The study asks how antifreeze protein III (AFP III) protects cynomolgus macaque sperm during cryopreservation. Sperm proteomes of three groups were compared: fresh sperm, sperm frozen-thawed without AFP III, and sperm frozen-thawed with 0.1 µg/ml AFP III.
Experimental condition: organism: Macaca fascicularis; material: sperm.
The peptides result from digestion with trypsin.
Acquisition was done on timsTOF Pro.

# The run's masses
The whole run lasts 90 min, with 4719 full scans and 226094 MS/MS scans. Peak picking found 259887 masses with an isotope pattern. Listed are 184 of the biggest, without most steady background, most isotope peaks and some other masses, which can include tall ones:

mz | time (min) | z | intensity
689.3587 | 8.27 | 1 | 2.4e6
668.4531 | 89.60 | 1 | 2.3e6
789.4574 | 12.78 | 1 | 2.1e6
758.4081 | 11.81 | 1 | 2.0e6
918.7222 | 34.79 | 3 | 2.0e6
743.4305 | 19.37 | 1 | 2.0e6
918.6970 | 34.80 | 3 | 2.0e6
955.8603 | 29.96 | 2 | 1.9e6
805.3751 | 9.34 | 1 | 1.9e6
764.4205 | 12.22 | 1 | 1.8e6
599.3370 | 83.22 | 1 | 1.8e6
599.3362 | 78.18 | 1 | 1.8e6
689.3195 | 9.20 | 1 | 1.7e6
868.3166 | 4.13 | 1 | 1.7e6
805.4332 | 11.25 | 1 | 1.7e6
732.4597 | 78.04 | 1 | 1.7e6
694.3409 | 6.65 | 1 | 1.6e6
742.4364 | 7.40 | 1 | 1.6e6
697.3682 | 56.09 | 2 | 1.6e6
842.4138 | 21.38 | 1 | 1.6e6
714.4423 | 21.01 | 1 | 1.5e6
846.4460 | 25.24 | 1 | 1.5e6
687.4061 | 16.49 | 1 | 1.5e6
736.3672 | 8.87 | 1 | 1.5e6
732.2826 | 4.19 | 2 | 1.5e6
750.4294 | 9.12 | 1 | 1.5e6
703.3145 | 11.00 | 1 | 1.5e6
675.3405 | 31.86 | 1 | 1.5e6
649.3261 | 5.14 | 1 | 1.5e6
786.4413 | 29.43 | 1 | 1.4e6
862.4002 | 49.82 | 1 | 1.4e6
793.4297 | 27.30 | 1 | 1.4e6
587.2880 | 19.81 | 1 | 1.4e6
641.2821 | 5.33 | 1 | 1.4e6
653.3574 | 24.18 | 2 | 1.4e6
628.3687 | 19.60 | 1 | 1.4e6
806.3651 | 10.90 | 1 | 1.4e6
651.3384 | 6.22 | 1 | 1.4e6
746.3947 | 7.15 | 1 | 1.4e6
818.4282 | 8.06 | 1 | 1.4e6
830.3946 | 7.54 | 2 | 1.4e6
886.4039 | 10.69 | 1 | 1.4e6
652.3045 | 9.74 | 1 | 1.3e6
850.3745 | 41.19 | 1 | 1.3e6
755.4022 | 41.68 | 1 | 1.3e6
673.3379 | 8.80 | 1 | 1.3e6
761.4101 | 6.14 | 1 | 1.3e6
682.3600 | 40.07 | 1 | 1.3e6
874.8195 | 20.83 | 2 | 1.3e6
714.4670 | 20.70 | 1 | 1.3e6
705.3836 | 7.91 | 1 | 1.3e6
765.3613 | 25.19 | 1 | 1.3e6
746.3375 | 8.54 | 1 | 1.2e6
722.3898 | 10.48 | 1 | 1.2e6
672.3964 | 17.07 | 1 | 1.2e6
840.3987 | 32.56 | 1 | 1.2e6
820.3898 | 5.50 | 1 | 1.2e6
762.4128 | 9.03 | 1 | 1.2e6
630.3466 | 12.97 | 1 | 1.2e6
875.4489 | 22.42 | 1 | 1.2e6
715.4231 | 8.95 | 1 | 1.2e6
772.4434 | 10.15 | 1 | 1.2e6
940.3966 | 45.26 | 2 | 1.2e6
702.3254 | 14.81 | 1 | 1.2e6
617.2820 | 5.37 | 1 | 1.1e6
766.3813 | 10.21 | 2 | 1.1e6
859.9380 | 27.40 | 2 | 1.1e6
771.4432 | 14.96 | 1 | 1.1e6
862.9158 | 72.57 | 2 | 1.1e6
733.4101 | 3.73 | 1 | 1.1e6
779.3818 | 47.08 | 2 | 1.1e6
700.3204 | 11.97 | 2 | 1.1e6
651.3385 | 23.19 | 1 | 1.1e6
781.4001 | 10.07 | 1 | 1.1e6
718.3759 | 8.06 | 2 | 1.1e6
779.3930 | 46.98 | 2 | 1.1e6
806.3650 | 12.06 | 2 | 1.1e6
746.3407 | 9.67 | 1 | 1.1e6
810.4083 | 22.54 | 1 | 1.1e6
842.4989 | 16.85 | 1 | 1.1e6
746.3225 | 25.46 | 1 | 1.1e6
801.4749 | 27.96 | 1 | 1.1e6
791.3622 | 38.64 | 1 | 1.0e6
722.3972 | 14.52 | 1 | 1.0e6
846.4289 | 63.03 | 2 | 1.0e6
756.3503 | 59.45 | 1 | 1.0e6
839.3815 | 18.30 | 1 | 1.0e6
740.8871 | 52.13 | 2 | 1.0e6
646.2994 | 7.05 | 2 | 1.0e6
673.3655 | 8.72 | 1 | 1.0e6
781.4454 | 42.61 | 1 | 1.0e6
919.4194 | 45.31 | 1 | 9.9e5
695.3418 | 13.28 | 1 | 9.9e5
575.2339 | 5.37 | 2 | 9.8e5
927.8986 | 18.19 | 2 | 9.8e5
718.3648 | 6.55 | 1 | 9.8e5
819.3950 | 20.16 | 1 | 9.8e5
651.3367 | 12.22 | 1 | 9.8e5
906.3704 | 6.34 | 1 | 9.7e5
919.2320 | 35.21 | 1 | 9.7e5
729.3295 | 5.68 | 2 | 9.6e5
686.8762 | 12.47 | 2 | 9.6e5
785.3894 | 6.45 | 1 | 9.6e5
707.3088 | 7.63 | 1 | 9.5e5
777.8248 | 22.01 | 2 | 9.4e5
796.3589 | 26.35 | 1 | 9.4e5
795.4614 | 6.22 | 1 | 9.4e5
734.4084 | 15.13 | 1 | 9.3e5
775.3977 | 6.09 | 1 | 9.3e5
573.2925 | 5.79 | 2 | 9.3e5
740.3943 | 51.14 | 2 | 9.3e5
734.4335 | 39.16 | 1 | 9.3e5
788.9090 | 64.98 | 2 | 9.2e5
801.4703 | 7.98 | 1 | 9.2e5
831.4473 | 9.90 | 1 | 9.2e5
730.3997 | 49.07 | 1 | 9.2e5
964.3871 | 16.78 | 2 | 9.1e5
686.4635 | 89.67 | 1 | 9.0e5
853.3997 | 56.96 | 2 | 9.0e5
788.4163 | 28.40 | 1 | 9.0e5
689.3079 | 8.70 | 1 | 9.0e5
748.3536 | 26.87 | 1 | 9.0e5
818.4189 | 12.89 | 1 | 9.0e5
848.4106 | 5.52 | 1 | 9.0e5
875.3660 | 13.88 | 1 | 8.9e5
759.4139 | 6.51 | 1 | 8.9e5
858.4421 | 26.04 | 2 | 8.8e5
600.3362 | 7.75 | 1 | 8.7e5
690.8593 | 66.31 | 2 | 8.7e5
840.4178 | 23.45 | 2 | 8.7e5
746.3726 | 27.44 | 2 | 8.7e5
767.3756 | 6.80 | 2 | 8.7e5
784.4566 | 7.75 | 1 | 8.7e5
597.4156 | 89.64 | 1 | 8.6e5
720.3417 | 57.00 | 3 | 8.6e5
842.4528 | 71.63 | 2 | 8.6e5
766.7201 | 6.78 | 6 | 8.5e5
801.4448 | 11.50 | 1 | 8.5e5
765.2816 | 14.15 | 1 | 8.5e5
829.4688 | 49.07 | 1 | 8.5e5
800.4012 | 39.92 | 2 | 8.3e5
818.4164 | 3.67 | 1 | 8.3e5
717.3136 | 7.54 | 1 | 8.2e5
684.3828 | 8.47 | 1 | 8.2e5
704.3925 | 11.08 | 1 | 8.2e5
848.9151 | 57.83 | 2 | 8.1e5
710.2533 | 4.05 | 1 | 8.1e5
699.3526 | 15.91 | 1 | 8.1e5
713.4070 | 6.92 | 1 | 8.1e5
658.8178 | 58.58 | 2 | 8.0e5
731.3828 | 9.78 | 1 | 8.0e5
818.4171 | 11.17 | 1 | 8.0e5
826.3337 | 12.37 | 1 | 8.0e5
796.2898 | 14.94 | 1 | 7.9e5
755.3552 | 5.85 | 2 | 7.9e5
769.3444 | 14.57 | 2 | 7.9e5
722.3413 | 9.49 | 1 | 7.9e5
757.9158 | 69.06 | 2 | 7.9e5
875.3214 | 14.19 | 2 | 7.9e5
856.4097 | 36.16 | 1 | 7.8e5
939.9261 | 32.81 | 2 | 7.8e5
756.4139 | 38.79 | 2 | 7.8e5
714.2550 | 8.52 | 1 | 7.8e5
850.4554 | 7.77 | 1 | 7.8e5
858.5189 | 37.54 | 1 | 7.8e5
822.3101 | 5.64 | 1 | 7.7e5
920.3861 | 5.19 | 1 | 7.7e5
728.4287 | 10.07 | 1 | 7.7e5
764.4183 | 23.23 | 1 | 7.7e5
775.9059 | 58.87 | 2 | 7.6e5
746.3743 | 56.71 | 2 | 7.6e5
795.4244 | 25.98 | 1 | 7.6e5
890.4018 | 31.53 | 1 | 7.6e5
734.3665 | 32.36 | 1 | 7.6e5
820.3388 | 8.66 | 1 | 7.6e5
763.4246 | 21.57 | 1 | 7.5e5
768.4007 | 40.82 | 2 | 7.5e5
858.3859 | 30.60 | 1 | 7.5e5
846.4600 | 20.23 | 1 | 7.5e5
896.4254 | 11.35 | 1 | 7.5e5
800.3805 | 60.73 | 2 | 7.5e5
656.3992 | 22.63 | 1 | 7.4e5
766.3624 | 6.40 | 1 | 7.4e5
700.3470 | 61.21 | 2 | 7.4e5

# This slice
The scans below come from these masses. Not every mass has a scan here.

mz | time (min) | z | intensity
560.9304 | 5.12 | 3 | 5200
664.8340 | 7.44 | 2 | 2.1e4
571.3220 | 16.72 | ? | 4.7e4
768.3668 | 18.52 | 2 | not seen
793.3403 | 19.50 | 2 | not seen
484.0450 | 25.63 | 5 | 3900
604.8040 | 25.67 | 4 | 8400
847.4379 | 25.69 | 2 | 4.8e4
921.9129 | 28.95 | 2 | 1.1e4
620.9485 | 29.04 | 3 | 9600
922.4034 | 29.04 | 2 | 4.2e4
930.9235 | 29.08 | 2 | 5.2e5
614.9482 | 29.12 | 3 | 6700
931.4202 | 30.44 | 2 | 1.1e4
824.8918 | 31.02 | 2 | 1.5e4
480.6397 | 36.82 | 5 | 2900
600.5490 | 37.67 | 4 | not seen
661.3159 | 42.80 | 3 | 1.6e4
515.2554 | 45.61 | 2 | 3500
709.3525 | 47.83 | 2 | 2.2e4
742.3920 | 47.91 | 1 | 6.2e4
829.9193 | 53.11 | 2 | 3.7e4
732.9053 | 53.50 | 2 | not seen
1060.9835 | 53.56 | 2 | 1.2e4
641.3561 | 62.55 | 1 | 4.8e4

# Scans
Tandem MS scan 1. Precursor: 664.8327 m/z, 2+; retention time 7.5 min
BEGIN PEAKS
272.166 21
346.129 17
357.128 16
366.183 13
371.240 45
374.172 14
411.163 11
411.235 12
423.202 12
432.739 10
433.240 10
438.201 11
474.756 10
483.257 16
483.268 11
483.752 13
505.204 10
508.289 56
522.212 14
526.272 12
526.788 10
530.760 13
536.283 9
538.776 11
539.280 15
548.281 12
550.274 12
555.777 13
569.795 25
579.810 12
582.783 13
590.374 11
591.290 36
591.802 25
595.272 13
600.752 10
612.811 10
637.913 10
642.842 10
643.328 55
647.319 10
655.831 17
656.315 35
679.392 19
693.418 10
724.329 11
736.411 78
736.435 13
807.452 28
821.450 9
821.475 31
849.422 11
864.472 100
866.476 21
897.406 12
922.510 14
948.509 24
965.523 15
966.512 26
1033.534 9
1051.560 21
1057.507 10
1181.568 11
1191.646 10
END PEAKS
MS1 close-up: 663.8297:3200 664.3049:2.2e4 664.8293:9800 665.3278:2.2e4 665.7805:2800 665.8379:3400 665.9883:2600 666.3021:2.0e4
Call: FSETGNGKHVPR 0.99
Interpreted peaks: [(272.166, "y2"), (371.240, "y3"), (432.739, "y8^2"), (433.240, "y8^2 iso1"), (474.756, "y9-NH3^2"), (483.268, "y9^2"), (508.289, "y4"), (522.212, "b5"), (538.776, "y10-H2O^2"), (539.280, "y10-NH3^2"), (582.783, "y11-NH3^2"), (591.290, "y11^2"), (655.831, "prec-H2O^2"), (656.315, "prec-NH3^2"), (693.418, "y6"), (807.452, "y7"), (864.472, "y8"), (948.509, "y9-NH3"), (965.523, "y9"), (1057.507, "b10")]

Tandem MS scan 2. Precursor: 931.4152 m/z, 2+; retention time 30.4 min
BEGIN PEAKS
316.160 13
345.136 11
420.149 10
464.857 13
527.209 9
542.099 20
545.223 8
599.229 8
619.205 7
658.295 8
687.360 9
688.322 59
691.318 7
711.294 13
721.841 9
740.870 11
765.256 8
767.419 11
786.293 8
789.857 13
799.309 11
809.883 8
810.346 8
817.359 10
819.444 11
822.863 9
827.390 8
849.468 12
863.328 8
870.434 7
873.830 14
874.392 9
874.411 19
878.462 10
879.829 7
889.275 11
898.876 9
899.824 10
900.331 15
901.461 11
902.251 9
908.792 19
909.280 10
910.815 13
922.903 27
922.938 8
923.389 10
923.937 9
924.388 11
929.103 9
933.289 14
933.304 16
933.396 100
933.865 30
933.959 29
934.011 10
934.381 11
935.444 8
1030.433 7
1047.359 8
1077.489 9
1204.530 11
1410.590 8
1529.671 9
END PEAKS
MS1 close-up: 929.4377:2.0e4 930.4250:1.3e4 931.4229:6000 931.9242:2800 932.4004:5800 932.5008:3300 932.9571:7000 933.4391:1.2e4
Call: DLNSDIGTDKDPEQ[Deamidated]WK 0.75
Interpreted peaks: [(316.160, "y2-NH3"), (527.209, "b5-H2O"), (658.295, "b6"), (688.322, "y5"), (817.359, "y14^2"), (922.903, "prec-NH3^2"), (1204.530, "y10")]

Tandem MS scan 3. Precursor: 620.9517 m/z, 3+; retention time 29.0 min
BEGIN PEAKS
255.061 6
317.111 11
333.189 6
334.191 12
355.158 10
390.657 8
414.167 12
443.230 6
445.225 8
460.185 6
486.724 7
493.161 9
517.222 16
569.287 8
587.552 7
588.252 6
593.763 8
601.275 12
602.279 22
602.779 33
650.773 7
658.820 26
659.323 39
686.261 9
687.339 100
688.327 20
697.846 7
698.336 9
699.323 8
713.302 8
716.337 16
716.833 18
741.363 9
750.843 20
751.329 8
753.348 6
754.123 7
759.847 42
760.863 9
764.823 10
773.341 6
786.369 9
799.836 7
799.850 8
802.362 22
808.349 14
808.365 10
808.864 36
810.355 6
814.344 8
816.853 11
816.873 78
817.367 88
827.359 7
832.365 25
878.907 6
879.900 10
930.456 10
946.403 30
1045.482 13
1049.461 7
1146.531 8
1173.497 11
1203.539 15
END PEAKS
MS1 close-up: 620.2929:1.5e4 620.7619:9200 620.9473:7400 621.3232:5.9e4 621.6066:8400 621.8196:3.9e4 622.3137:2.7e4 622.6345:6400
Call: DLNSDIGTDKDPEQWK 0.99
Interpreted peaks: [(333.189, "y2"), (355.158, "internal PEQ"), (593.763, "y10-NH3^2"), (602.279, "y10^2"), (658.820, "y11^2"), (659.323, "y11^2 iso1"), (687.339, "y5"), (716.337, "y12^2"), (716.833, "y12^2 iso1"), (750.843, "y13-H2O^2"), (751.329, "y13-NH3^2"), (759.847, "y13^2"), (802.362, "y6"), (808.349, "y14-NH3^2"), (816.873, "y14^2"), (930.456, "y7"), (1045.482, "y8"), (1146.531, "y9"), (1203.539, "y10")]

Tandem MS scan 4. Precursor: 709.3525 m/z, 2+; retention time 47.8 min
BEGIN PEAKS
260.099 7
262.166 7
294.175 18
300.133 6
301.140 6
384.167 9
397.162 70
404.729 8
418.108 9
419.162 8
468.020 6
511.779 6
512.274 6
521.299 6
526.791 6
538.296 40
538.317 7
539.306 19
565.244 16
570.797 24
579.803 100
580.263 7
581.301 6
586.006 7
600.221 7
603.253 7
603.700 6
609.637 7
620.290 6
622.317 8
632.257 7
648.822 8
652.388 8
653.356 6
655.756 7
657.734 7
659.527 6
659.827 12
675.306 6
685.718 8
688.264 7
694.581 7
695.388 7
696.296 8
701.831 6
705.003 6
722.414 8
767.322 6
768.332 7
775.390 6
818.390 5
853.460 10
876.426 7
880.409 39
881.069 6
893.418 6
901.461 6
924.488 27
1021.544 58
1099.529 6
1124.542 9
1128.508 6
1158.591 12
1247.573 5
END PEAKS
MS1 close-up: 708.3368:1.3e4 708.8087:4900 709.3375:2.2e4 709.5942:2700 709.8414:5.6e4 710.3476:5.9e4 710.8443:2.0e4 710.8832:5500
Call: VC[Carbamidomethyl]HPAMALPFFK 0.99
Interpreted peaks: [(260.099, "b2"), (294.175, "y2"), (300.133, "internal PAM"), (384.167, "b7^2"), (397.162, "b3"), (538.296, "y4"), (565.244, "b5"), (579.803, "y10^2"), (659.827, "y11^2"), (696.296, "b6"), (722.414, "y6"), (767.322, "b7"), (853.460, "y7"), (880.409, "b8"), (924.488, "y8"), (1021.544, "y9"), (1124.542, "b10"), (1158.591, "y10")]

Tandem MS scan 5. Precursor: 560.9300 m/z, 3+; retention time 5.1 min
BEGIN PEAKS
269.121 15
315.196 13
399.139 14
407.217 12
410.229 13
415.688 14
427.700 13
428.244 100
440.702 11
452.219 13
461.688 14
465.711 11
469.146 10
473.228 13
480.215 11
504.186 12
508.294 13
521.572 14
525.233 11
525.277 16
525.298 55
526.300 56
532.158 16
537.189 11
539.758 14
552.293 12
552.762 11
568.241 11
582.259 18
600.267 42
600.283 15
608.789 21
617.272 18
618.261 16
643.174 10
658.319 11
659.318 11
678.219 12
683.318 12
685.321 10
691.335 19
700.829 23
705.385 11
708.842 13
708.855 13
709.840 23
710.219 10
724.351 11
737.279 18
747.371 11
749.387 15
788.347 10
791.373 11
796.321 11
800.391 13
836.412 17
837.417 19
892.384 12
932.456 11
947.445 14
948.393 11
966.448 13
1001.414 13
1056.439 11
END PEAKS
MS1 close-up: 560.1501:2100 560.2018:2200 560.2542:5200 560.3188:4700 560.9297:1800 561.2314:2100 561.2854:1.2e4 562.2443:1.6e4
Call: TYTVNHESSHPPPSK 0.99
Interpreted peaks: [(410.229, "y4-H2O"), (428.244, "y4"), (452.219, "internal TVNH"), (480.215, "internal VNHE"), (525.298, "y5"), (600.283, "y11-NH3^2"), (608.789, "y11^2"), (618.261, "b11-H2O^2"), (658.319, "y12^2"), (708.842, "y13^2"), (749.387, "y7"), (836.412, "y8"), (947.445, "y9-H2O"), (1001.414, "b9-H2O")]

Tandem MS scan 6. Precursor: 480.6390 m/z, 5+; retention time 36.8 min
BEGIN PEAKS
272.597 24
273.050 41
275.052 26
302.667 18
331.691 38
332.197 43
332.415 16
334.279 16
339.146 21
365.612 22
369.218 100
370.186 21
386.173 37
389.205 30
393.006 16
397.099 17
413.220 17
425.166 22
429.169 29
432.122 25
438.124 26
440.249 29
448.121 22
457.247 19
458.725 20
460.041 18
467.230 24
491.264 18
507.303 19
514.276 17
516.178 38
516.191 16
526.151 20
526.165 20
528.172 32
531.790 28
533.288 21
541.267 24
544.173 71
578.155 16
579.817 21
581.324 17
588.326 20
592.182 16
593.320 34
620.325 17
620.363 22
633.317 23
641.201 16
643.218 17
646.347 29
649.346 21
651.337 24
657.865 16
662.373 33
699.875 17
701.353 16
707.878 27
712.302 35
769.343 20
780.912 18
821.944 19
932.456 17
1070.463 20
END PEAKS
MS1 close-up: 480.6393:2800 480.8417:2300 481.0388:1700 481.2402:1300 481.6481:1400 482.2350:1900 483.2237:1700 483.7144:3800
Call: C[Pyro-carbamidomethyl]EDRPVVFTHLLTADHRPPR 0.40
Interpreted peaks: [(273.050, "b2"), (331.691, "y5^2"), (369.218, "y3"), (389.205, "y6^2"), (507.303, "y4-H2O"), (516.178, "a4"), (526.165, "b4-H2O"), (531.790, "y9^2"), (544.173, "b4"), (579.817, "y10-NH3^2"), (588.326, "y10^2"), (662.373, "y5"), (780.912, "y13^2"), (932.456, "y8-NH3")]

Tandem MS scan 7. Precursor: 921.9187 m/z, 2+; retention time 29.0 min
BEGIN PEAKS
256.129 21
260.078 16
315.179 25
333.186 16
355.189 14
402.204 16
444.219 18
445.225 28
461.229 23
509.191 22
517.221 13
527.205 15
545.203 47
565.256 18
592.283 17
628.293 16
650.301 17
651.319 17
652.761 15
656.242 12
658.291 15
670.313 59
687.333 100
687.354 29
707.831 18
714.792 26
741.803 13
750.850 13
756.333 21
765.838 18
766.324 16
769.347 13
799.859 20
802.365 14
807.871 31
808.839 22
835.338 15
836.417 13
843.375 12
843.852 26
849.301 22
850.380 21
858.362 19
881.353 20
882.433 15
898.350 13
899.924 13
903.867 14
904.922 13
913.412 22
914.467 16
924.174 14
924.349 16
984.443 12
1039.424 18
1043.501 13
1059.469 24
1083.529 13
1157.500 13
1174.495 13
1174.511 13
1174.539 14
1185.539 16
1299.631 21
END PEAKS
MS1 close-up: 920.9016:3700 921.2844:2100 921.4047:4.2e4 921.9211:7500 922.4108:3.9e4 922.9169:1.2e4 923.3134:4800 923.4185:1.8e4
Call: DLNSDIGT[Dehydrated]DKDPEQWK 0.20; alternatively DLNSDIGTD[Dehydrated]KDPEQWK 0.10
The doubt is over which residue is modified.
Interpreted peaks, assuming the first: [(315.179, "y2-H2O"), (333.186, "y2"), (444.219, "y3-NH3"), (527.205, "b5-H2O"), (658.291, "b6"), (670.313, "y5-NH3"), (687.354, "y5"), (750.850, "y13^2"), (802.365, "y6"), (807.871, "y14^2"), (913.412, "prec-NH3^2"), (1185.539, "y10")]

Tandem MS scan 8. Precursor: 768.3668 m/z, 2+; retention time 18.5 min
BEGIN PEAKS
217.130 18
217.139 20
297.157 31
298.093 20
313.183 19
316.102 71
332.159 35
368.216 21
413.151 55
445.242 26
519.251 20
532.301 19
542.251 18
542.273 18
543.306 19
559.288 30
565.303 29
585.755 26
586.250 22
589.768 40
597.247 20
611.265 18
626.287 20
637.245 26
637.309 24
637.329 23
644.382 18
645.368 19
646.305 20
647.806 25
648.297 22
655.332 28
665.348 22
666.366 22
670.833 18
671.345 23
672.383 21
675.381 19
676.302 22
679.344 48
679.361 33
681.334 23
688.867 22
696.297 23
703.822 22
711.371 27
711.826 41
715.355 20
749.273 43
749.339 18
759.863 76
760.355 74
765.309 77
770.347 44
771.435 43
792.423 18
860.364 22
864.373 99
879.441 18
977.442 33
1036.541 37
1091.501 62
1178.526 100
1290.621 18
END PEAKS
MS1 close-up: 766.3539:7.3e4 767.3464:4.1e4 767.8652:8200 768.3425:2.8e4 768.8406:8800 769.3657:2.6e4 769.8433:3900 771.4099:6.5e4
Call: LMISNIVQHSPHC[Carbamidomethyl] 0.99
Interpreted peaks: [(217.139, "a2"), (298.093, "y2-H2O"), (316.102, "y2"), (332.159, "internal MIS"), (413.151, "y3"), (445.242, "b4"), (542.273, "b5-NH3"), (559.288, "b5"), (589.768, "y10^2"), (637.245, "y5"), (637.309, "y11-H2O^2"), (646.305, "y11^2"), (655.332, "b6-NH3"), (670.833, "b12-NH3^2"), (672.383, "b6"), (679.361, "b12^2"), (711.826, "y12^2"), (759.863, "prec-NH3^2"), (765.309, "y6"), (771.435, "b7"), (864.373, "y7"), (977.442, "y8"), (1036.541, "b9"), (1091.501, "y9"), (1178.526, "y10")]

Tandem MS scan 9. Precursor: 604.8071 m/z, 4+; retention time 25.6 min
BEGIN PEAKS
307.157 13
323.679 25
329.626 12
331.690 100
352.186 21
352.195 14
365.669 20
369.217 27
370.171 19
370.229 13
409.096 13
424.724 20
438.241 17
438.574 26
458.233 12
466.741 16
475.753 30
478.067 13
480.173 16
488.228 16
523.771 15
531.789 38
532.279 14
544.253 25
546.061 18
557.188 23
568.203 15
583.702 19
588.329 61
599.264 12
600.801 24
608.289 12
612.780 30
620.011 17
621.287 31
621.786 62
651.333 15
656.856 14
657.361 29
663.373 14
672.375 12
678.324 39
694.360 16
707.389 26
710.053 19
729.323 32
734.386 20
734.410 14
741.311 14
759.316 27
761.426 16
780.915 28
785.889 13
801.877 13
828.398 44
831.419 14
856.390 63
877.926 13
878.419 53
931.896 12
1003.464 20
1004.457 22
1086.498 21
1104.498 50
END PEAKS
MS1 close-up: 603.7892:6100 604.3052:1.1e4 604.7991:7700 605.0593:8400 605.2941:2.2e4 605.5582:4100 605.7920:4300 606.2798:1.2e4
Call: C[Carbamidomethyl]EDRPVVFTHLLTADHRPPR 0.90
Interpreted peaks: [(329.626, "b5^2"), (331.690, "y5^2"), (352.195, "y3-NH3"), (369.217, "y3"), (424.724, "y7^2"), (438.241, "y11^3"), (438.574, "y11^3 iso1"), (466.741, "y8-NH3^2"), (531.789, "y9^2"), (544.253, "b9-NH3^2"), (588.329, "y10^2"), (612.780, "b10-NH3^2"), (621.287, "b10^2"), (656.856, "y11^2"), (707.389, "y12^2"), (734.386, "b12^2"), (780.915, "y13^2"), (828.398, "a7"), (831.419, "y7-NH3"), (856.390, "b7"), (877.926, "b15^2"), (1003.464, "b8"), (1086.498, "b9-H2O"), (1104.498, "b9")]

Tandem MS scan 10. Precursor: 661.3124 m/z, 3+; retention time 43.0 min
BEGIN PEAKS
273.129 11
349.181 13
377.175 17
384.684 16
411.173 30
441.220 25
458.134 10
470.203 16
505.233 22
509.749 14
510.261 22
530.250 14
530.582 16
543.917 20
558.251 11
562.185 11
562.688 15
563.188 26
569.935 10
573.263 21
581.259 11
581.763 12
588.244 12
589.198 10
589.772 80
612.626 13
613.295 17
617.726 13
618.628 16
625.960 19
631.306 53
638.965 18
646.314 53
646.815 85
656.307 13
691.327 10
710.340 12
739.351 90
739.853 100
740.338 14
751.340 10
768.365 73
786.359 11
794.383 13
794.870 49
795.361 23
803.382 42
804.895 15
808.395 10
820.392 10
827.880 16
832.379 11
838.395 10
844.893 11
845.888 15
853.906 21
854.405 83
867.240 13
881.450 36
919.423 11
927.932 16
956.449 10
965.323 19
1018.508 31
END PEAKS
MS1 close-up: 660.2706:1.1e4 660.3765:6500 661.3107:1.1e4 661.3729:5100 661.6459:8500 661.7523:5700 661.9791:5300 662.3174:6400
Call: AGFTQWLC[Carbamidomethyl]HLHNEVNR 0.99
Interpreted peaks: [(349.181, "a4"), (377.175, "b4"), (384.684, "y6^2"), (411.173, "internal LC[Carbamidomethyl]H"), (505.233, "b5"), (581.259, "y9-NH3^2"), (581.763, "y9-NH3^2 iso1"), (589.772, "y9^2"), (613.295, "y5-H2O"), (618.628, "y14^3"), (631.306, "y5"), (646.314, "y10^2"), (739.351, "y11^2"), (739.853, "y11^2 iso1"), (751.340, "y6-NH3"), (768.365, "y6"), (794.383, "y12-H2O^2"), (794.870, "y12-NH3^2"), (803.382, "y12^2"), (838.395, "b14-H2O^2"), (844.893, "y13-H2O^2"), (853.906, "y13^2"), (881.450, "y7"), (1018.508, "y8")]

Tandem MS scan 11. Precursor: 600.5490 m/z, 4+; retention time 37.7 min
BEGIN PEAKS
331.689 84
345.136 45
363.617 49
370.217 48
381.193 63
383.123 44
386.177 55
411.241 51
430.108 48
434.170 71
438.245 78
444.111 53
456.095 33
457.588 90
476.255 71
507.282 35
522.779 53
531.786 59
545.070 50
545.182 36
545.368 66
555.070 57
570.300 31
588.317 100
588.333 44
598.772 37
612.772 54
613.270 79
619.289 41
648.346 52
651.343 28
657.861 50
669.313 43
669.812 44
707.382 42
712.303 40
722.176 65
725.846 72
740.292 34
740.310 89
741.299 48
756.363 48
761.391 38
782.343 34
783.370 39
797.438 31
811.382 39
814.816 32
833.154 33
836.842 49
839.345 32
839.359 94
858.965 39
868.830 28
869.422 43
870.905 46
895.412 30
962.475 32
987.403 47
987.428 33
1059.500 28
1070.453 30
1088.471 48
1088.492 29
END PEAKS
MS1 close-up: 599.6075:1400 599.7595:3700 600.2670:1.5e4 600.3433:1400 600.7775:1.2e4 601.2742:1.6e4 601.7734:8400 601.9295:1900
Call: C[Pyro-carbamidomethyl]EDRPVVFTHLLTADHRPPR 0.35
Interpreted peaks: [(331.689, "y5^2"), (386.177, "internal FTH"), (438.245, "y11^3"), (522.779, "y9-H2O^2"), (531.786, "y9^2"), (588.333, "y10^2"), (612.772, "b10^2"), (613.270, "b10^2 iso1"), (648.346, "y11-NH3^2"), (669.313, "b11^2"), (669.812, "b11^2 iso1"), (707.382, "y12^2"), (712.303, "a6"), (725.846, "b12^2"), (740.310, "b6"), (839.359, "b7"), (869.422, "b15^2"), (1070.453, "b9-NH3")]

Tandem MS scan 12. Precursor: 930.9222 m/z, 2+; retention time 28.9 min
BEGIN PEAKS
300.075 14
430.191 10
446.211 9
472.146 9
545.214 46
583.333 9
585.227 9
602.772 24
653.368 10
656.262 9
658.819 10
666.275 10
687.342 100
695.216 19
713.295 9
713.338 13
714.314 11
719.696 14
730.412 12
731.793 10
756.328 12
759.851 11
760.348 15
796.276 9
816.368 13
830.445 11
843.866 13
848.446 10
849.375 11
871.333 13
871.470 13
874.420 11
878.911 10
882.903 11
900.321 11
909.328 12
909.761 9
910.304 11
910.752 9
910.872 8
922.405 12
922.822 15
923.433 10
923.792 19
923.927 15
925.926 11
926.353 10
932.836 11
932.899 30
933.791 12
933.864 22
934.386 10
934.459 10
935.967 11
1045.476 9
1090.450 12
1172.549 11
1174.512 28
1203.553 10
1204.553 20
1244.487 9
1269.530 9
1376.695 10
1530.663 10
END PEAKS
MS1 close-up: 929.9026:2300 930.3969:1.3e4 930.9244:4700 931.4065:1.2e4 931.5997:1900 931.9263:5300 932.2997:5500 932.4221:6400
Same neutral mass as scan 3, in a different charge state and at about the same time. The peaks in common include that scan's y5, y8, y10, y11^2 and y13^2.
Call: DLNSDIGTDKDPEQWK 0.90
Interpreted peaks: [(430.191, "b4"), (545.214, "b5"), (658.819, "y11^2"), (687.342, "y5"), (756.328, "b14-NH3^2"), (759.851, "y13^2"), (760.348, "y13^2 iso1"), (816.368, "b8"), (922.405, "prec-NH3^2"), (1045.476, "y8"), (1174.512, "b11"), (1203.553, "y10")]

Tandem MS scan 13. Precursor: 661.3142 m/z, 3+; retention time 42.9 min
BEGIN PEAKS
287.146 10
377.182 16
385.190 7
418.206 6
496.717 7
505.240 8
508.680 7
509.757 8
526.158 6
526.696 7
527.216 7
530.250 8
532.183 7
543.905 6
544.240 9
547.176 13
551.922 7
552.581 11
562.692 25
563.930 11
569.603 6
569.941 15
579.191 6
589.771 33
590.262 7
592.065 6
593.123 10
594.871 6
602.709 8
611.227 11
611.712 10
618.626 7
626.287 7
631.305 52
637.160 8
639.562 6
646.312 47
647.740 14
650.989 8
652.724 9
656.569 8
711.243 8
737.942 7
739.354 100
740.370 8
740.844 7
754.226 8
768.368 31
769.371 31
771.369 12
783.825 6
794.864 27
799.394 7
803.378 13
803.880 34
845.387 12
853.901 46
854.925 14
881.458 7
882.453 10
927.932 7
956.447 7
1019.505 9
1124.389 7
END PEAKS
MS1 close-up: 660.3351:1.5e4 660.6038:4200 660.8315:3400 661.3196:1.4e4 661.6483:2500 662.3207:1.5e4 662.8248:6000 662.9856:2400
The same precursor as scan 10 and at about the same time. Shared peaks include that scan's y6, y7, y9^2, y10^2, y11^2, y12^2, y13^2 and y14^3.
Call: AGFTQWLC[Carbamidomethyl]HLHNEVNR 0.99
Interpreted peaks: [(377.182, "b4"), (505.240, "b5"), (509.757, "y8^2"), (569.603, "y13^3"), (589.771, "y9^2"), (618.626, "y14^3"), (631.305, "y5"), (646.312, "y10^2"), (739.354, "y11^2"), (768.368, "y6"), (769.371, "y6 iso1"), (794.864, "y12-NH3^2"), (803.378, "y12^2"), (845.387, "y13-NH3^2"), (853.901, "y13^2"), (881.458, "y7")]

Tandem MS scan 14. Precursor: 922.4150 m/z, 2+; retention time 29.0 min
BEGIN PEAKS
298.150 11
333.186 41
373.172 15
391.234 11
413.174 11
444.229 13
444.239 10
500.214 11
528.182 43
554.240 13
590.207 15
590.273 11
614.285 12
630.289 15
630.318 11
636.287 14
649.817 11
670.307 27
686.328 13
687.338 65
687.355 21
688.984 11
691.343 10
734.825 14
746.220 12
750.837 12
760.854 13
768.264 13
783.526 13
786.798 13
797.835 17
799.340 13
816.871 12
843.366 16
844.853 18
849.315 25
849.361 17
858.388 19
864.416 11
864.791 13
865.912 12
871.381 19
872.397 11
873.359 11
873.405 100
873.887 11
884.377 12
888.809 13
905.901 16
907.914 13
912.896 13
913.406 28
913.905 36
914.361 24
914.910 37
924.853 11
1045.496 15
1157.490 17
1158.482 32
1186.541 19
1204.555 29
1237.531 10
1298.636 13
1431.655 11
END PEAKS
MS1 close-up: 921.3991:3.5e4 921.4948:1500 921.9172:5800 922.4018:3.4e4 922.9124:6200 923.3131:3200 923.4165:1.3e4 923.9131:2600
Call: no confident match

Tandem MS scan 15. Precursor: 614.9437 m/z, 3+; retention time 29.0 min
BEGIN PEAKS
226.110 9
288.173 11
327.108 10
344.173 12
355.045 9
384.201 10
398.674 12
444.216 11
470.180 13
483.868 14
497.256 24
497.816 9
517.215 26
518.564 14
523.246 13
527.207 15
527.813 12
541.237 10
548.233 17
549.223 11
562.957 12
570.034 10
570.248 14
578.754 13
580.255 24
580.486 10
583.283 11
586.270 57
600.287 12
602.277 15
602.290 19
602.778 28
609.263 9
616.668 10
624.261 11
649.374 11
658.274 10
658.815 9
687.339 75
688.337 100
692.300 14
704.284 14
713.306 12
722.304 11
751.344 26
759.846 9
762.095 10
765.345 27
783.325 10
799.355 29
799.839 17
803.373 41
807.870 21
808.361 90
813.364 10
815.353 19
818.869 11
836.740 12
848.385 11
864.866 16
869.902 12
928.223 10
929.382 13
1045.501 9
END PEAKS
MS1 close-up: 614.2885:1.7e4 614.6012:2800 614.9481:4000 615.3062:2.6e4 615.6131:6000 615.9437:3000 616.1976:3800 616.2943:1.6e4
Call: DLNS[Dehydrated]DIGTDKDPEQWK 0.15; alternatively DLNSD[Dehydrated]IGTDKDPEQWK 0.15; alternatively D[Dehydrated]LNSDIGTDKDPEQWK 0.10
The doubt is over which residue is modified.
Interpreted peaks, assuming the first: [(344.173, "y5^2"), (444.216, "y3-NH3"), (470.180, "internal DPEQ"), (523.246, "y8^2"), (527.207, "b5"), (541.237, "internal PEQW"), (570.248, "b11-NH3^2"), (578.754, "b11^2"), (602.290, "y10^2"), (609.263, "prec-NH3^3"), (658.815, "y11^2"), (687.339, "y5"), (799.355, "y14-NH3^2"), (807.870, "y14^2"), (1045.501, "y8")]

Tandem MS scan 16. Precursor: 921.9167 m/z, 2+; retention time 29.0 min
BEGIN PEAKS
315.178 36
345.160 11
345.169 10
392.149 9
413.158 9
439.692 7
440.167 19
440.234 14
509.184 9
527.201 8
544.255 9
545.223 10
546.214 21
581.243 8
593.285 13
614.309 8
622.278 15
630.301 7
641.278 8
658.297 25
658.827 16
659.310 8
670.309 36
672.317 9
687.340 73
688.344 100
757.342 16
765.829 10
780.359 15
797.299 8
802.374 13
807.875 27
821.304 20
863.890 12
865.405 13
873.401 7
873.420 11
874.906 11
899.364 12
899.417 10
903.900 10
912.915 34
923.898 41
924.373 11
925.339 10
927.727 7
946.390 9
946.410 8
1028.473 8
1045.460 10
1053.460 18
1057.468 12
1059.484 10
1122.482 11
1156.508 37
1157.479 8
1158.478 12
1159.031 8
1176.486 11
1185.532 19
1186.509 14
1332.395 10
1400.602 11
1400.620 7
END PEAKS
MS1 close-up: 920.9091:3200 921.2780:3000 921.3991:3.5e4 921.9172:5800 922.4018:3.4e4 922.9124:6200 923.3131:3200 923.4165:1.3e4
Call: DLNSDIGT[Dehydrated]DKDPEQWK 0.30; alternatively DLNSDIGTD[Dehydrated]KDPEQWK 0.05
The doubt is over which residue is modified.
Interpreted peaks, assuming the first: [(527.201, "b5-H2O"), (545.223, "b5"), (593.285, "y10^2"), (641.278, "b6-NH3"), (658.297, "b6"), (670.309, "y5-NH3"), (687.340, "y5"), (780.359, "b8-H2O"), (802.374, "y6"), (807.875, "y14^2"), (912.915, "prec-H2O^2"), (1028.473, "y8-NH3"), (1156.508, "b11"), (1185.532, "y10")]

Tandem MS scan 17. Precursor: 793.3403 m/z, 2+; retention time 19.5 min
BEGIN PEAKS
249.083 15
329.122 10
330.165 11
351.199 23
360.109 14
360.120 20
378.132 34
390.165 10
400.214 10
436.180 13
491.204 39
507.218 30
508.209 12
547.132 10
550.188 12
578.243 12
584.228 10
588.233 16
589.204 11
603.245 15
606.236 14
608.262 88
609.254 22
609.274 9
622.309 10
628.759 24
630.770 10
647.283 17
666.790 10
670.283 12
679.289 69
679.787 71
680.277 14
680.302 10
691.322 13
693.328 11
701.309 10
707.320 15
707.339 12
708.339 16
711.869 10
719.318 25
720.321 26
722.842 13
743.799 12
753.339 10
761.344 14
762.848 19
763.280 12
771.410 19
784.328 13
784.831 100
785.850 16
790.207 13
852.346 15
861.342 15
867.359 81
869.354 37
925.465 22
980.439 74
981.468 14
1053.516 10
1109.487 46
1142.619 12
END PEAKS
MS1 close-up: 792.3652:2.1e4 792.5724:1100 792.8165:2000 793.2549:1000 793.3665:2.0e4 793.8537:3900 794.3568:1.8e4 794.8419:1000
Call: VETM[Oxidation]ELC[Carbamidomethyl]VTAC[Carbamidomethyl]EK 0.99
Interpreted peaks: [(330.165, "b3"), (390.165, "internal M[Oxidation]EL"), (436.180, "y3"), (507.218, "y4"), (578.243, "a5"), (588.233, "b5-H2O"), (606.236, "b5"), (608.262, "y5"), (628.759, "y10^2"), (647.283, "y11-CH4SO^2"), (670.283, "y11-H2O^2"), (679.289, "y11^2"), (679.787, "y11^2 iso1"), (691.322, "a6"), (701.309, "b6-H2O"), (707.339, "y6"), (719.318, "b6"), (743.799, "y12^2"), (761.344, "prec-CH4SO^2"), (784.328, "prec-H2O^2"), (784.831, "prec-NH3^2"), (861.342, "b7-H2O"), (867.359, "y7"), (980.439, "y8"), (1109.487, "y9")]

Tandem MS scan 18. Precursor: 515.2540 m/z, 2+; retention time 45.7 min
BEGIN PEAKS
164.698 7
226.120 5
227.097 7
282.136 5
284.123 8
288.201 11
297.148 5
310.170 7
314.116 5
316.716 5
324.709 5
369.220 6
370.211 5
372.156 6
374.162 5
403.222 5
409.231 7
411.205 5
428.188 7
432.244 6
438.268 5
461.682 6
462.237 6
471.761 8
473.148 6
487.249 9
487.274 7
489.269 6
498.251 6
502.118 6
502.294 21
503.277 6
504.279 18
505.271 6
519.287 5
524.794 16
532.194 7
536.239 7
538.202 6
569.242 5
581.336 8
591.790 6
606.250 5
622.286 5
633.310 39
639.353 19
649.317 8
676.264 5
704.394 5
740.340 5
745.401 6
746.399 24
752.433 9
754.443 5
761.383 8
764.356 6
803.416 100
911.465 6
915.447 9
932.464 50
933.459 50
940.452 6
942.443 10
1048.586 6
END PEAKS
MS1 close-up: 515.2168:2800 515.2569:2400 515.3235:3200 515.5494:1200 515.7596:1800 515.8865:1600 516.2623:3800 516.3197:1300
Call: PEGLELSER 0.90
Interpreted peaks: [(227.097, "b2"), (284.123, "b3"), (374.162, "y3-NH3"), (487.249, "y4-NH3"), (504.279, "y4"), (633.310, "y5"), (746.399, "y6"), (803.416, "y7"), (915.447, "y8-NH3"), (932.464, "y8"), (933.459, "y8 iso1")]

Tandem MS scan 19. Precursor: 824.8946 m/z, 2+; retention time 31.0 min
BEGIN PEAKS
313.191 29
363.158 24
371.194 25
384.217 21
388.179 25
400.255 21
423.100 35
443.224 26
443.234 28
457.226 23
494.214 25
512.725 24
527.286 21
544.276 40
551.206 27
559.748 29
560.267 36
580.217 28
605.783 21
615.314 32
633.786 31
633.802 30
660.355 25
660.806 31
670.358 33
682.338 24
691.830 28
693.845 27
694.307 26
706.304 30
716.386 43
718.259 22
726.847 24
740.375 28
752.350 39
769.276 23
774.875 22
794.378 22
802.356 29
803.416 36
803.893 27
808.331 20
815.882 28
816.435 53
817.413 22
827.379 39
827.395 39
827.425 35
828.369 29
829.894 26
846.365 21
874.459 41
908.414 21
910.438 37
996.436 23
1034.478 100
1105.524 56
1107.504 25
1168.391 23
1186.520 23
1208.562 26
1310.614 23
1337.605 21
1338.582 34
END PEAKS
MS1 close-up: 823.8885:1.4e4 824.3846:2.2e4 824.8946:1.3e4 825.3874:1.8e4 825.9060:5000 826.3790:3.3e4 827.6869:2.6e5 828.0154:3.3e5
Call: TPLMTAC[Carbamidomethyl]ASGNIDAVK 0.90
Interpreted peaks: [(443.234, "b4"), (544.276, "b5"), (615.314, "b6"), (660.806, "y13-NH3^2"), (716.386, "y7"), (803.416, "y8"), (815.882, "prec-H2O^2"), (828.369, "b8-H2O"), (846.365, "b8"), (874.459, "y9"), (1034.478, "y10"), (1105.524, "y11"), (1337.605, "y13")]

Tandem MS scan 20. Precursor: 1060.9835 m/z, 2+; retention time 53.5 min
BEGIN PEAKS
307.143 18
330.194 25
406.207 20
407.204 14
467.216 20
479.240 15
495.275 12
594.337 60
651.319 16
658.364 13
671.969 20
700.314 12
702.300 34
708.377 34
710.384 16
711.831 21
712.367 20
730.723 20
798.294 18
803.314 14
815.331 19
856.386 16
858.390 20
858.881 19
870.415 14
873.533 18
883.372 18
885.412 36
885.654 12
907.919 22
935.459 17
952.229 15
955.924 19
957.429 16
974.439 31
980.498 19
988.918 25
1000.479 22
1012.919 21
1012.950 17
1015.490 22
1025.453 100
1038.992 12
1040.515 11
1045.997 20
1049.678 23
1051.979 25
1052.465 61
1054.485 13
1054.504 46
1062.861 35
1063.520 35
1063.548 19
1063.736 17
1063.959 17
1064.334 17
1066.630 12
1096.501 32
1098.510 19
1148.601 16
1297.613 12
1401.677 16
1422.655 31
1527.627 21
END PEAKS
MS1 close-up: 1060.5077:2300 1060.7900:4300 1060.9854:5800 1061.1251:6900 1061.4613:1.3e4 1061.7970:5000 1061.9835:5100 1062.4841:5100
Call: PIFHVNSDDPEAVMYVC[Carbamidomethyl]K 0.99
Interpreted peaks: [(307.143, "y2"), (406.207, "y3"), (495.275, "b4"), (594.337, "b5"), (700.314, "y5"), (708.377, "b6"), (858.390, "b15^2"), (870.415, "y7"), (907.919, "b16^2"), (955.924, "y16^2"), (1025.453, "b9"), (1051.979, "prec-H2O^2"), (1052.465, "prec-NH3^2"), (1096.501, "y9"), (1527.627, "y13")]

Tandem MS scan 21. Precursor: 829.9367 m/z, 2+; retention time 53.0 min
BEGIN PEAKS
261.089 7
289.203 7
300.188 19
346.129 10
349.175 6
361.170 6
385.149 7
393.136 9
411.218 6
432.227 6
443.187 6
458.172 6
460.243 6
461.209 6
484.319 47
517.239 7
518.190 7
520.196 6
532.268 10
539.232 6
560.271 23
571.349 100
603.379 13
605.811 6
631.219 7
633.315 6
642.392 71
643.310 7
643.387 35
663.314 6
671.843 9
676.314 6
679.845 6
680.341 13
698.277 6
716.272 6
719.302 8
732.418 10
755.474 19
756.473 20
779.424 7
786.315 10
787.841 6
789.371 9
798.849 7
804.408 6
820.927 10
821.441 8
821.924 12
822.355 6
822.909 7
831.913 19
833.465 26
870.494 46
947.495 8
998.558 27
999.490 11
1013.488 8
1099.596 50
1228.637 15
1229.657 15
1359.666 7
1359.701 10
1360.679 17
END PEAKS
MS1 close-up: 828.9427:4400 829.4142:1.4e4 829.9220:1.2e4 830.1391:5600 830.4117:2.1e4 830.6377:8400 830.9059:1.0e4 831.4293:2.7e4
Call: SLVMETQDLASPVLR 0.99
Interpreted peaks: [(261.089, "internal ME"), (300.188, "b3"), (484.319, "y4"), (560.271, "b5"), (571.349, "y5"), (605.811, "y11-H2O^2"), (642.392, "y6"), (643.310, "b6-H2O"), (680.341, "y12^2"), (755.474, "y7"), (789.371, "b7"), (820.927, "prec-H2O^2"), (870.494, "y8"), (998.558, "y9"), (1099.596, "y10"), (1228.637, "y11"), (1359.666, "y12")]

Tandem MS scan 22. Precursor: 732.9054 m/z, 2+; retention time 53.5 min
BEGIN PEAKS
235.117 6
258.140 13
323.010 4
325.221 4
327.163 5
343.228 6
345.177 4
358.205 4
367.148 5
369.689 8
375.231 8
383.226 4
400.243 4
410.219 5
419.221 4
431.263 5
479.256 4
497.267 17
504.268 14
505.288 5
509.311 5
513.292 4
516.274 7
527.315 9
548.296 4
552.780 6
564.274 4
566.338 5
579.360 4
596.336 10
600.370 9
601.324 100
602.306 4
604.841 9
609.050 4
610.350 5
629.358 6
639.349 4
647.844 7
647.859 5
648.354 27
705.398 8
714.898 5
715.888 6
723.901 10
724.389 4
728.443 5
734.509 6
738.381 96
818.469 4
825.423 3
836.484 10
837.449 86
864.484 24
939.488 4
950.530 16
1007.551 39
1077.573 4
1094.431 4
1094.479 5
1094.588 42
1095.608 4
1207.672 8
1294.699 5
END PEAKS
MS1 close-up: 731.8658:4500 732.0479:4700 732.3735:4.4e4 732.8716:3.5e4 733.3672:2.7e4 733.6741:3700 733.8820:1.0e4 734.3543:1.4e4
Call: GLSLSGIVHPELSR 0.50; alternatively GLSLSGLVHPELSR 0.50
The sequence fits with Ile and with Leu.
Interpreted peaks, assuming the first: [(235.117, "internal HP"), (258.140, "b3"), (358.205, "y3-NH3"), (375.231, "y3"), (410.219, "y7-H2O^2"), (497.267, "b6-H2O"), (504.268, "y4"), (601.324, "y5"), (610.350, "b7-H2O"), (723.901, "prec-H2O^2"), (724.389, "prec-NH3^2"), (738.381, "y6"), (836.484, "a9"), (837.449, "y7"), (864.484, "b9"), (950.530, "y8"), (1007.551, "y9"), (1094.588, "y10"), (1207.672, "y11"), (1294.699, "y12")]

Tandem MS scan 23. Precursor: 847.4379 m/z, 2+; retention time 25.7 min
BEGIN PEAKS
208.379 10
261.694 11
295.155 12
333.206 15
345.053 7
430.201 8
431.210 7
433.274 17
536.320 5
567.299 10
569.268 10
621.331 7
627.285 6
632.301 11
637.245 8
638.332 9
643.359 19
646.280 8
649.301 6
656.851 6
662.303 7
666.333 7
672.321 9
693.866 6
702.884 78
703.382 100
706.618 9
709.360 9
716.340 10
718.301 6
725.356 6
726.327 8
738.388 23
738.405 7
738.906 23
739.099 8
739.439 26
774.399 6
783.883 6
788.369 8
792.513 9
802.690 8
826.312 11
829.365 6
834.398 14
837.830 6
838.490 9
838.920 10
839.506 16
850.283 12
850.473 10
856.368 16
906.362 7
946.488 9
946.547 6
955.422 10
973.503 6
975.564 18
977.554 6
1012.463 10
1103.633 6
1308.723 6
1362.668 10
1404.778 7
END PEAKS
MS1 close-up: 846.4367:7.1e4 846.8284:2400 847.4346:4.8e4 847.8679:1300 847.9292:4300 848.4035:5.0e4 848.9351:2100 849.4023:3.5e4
Call: SMAPGFQHVGHLVSVK 0.99
Interpreted peaks: [(333.206, "y3"), (431.210, "internal HVGH"), (666.333, "internal PGFQHV"), (672.321, "b13-H2O^2"), (702.884, "y13^2"), (703.382, "y13^2 iso1"), (716.340, "b14-NH3^2"), (738.405, "y14^2"), (739.439, "y7"), (774.399, "b15^2"), (838.920, "prec-NH3^2"), (856.368, "b8"), (955.422, "b9"), (975.564, "y9"), (1012.463, "b10"), (1103.633, "y10"), (1404.778, "y13")]

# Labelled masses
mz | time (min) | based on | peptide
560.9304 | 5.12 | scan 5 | TYTVNHESSHPPPSK
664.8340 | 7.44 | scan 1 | FSETGNGKHVPR
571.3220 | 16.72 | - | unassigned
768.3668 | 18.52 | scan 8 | LMISNIVQHSPHC[Carbamidomethyl]
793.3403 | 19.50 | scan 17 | VETM[Oxidation]ELC[Carbamidomethyl]VTAC[Carbamidomethyl]EK
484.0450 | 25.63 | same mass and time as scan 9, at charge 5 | C[Carbamidomethyl]EDRPVVFTHLLTADHRPPR
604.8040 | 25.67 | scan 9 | C[Carbamidomethyl]EDRPVVFTHLLTADHRPPR
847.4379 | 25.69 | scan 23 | SMAPGFQHVGHLVSVK
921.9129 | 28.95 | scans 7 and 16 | DLNSDIGT[Dehydrated]DKDPEQWK (only a guess)
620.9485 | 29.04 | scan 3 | DLNSDIGTDKDPEQWK
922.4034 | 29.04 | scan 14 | unassigned
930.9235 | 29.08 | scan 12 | DLNSDIGTDKDPEQWK
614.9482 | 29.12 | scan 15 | DLNS[Dehydrated]DIGTDKDPEQWK (only a guess)
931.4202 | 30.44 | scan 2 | DLNSDIGTDKDPEQ[Deamidated]WK (uncertain)
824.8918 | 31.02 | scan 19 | TPLMTAC[Carbamidomethyl]ASGNIDAVK
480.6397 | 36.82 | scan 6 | C[Pyro-carbamidomethyl]EDRPVVFTHLLTADHRPPR (only a guess)
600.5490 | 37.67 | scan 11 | C[Pyro-carbamidomethyl]EDRPVVFTHLLTADHRPPR (only a guess)
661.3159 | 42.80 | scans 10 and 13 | AGFTQWLC[Carbamidomethyl]HLHNEVNR
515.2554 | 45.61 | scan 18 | PEGLELSER
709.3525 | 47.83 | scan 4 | VC[Carbamidomethyl]HPAMALPFFK
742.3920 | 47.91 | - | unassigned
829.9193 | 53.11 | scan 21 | SLVMETQDLASPVLR
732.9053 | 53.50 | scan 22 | GLSLSGIVHPELSR (I or L uncertain)
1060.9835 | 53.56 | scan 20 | PIFHVNSDDPEAVMYVC[Carbamidomethyl]K
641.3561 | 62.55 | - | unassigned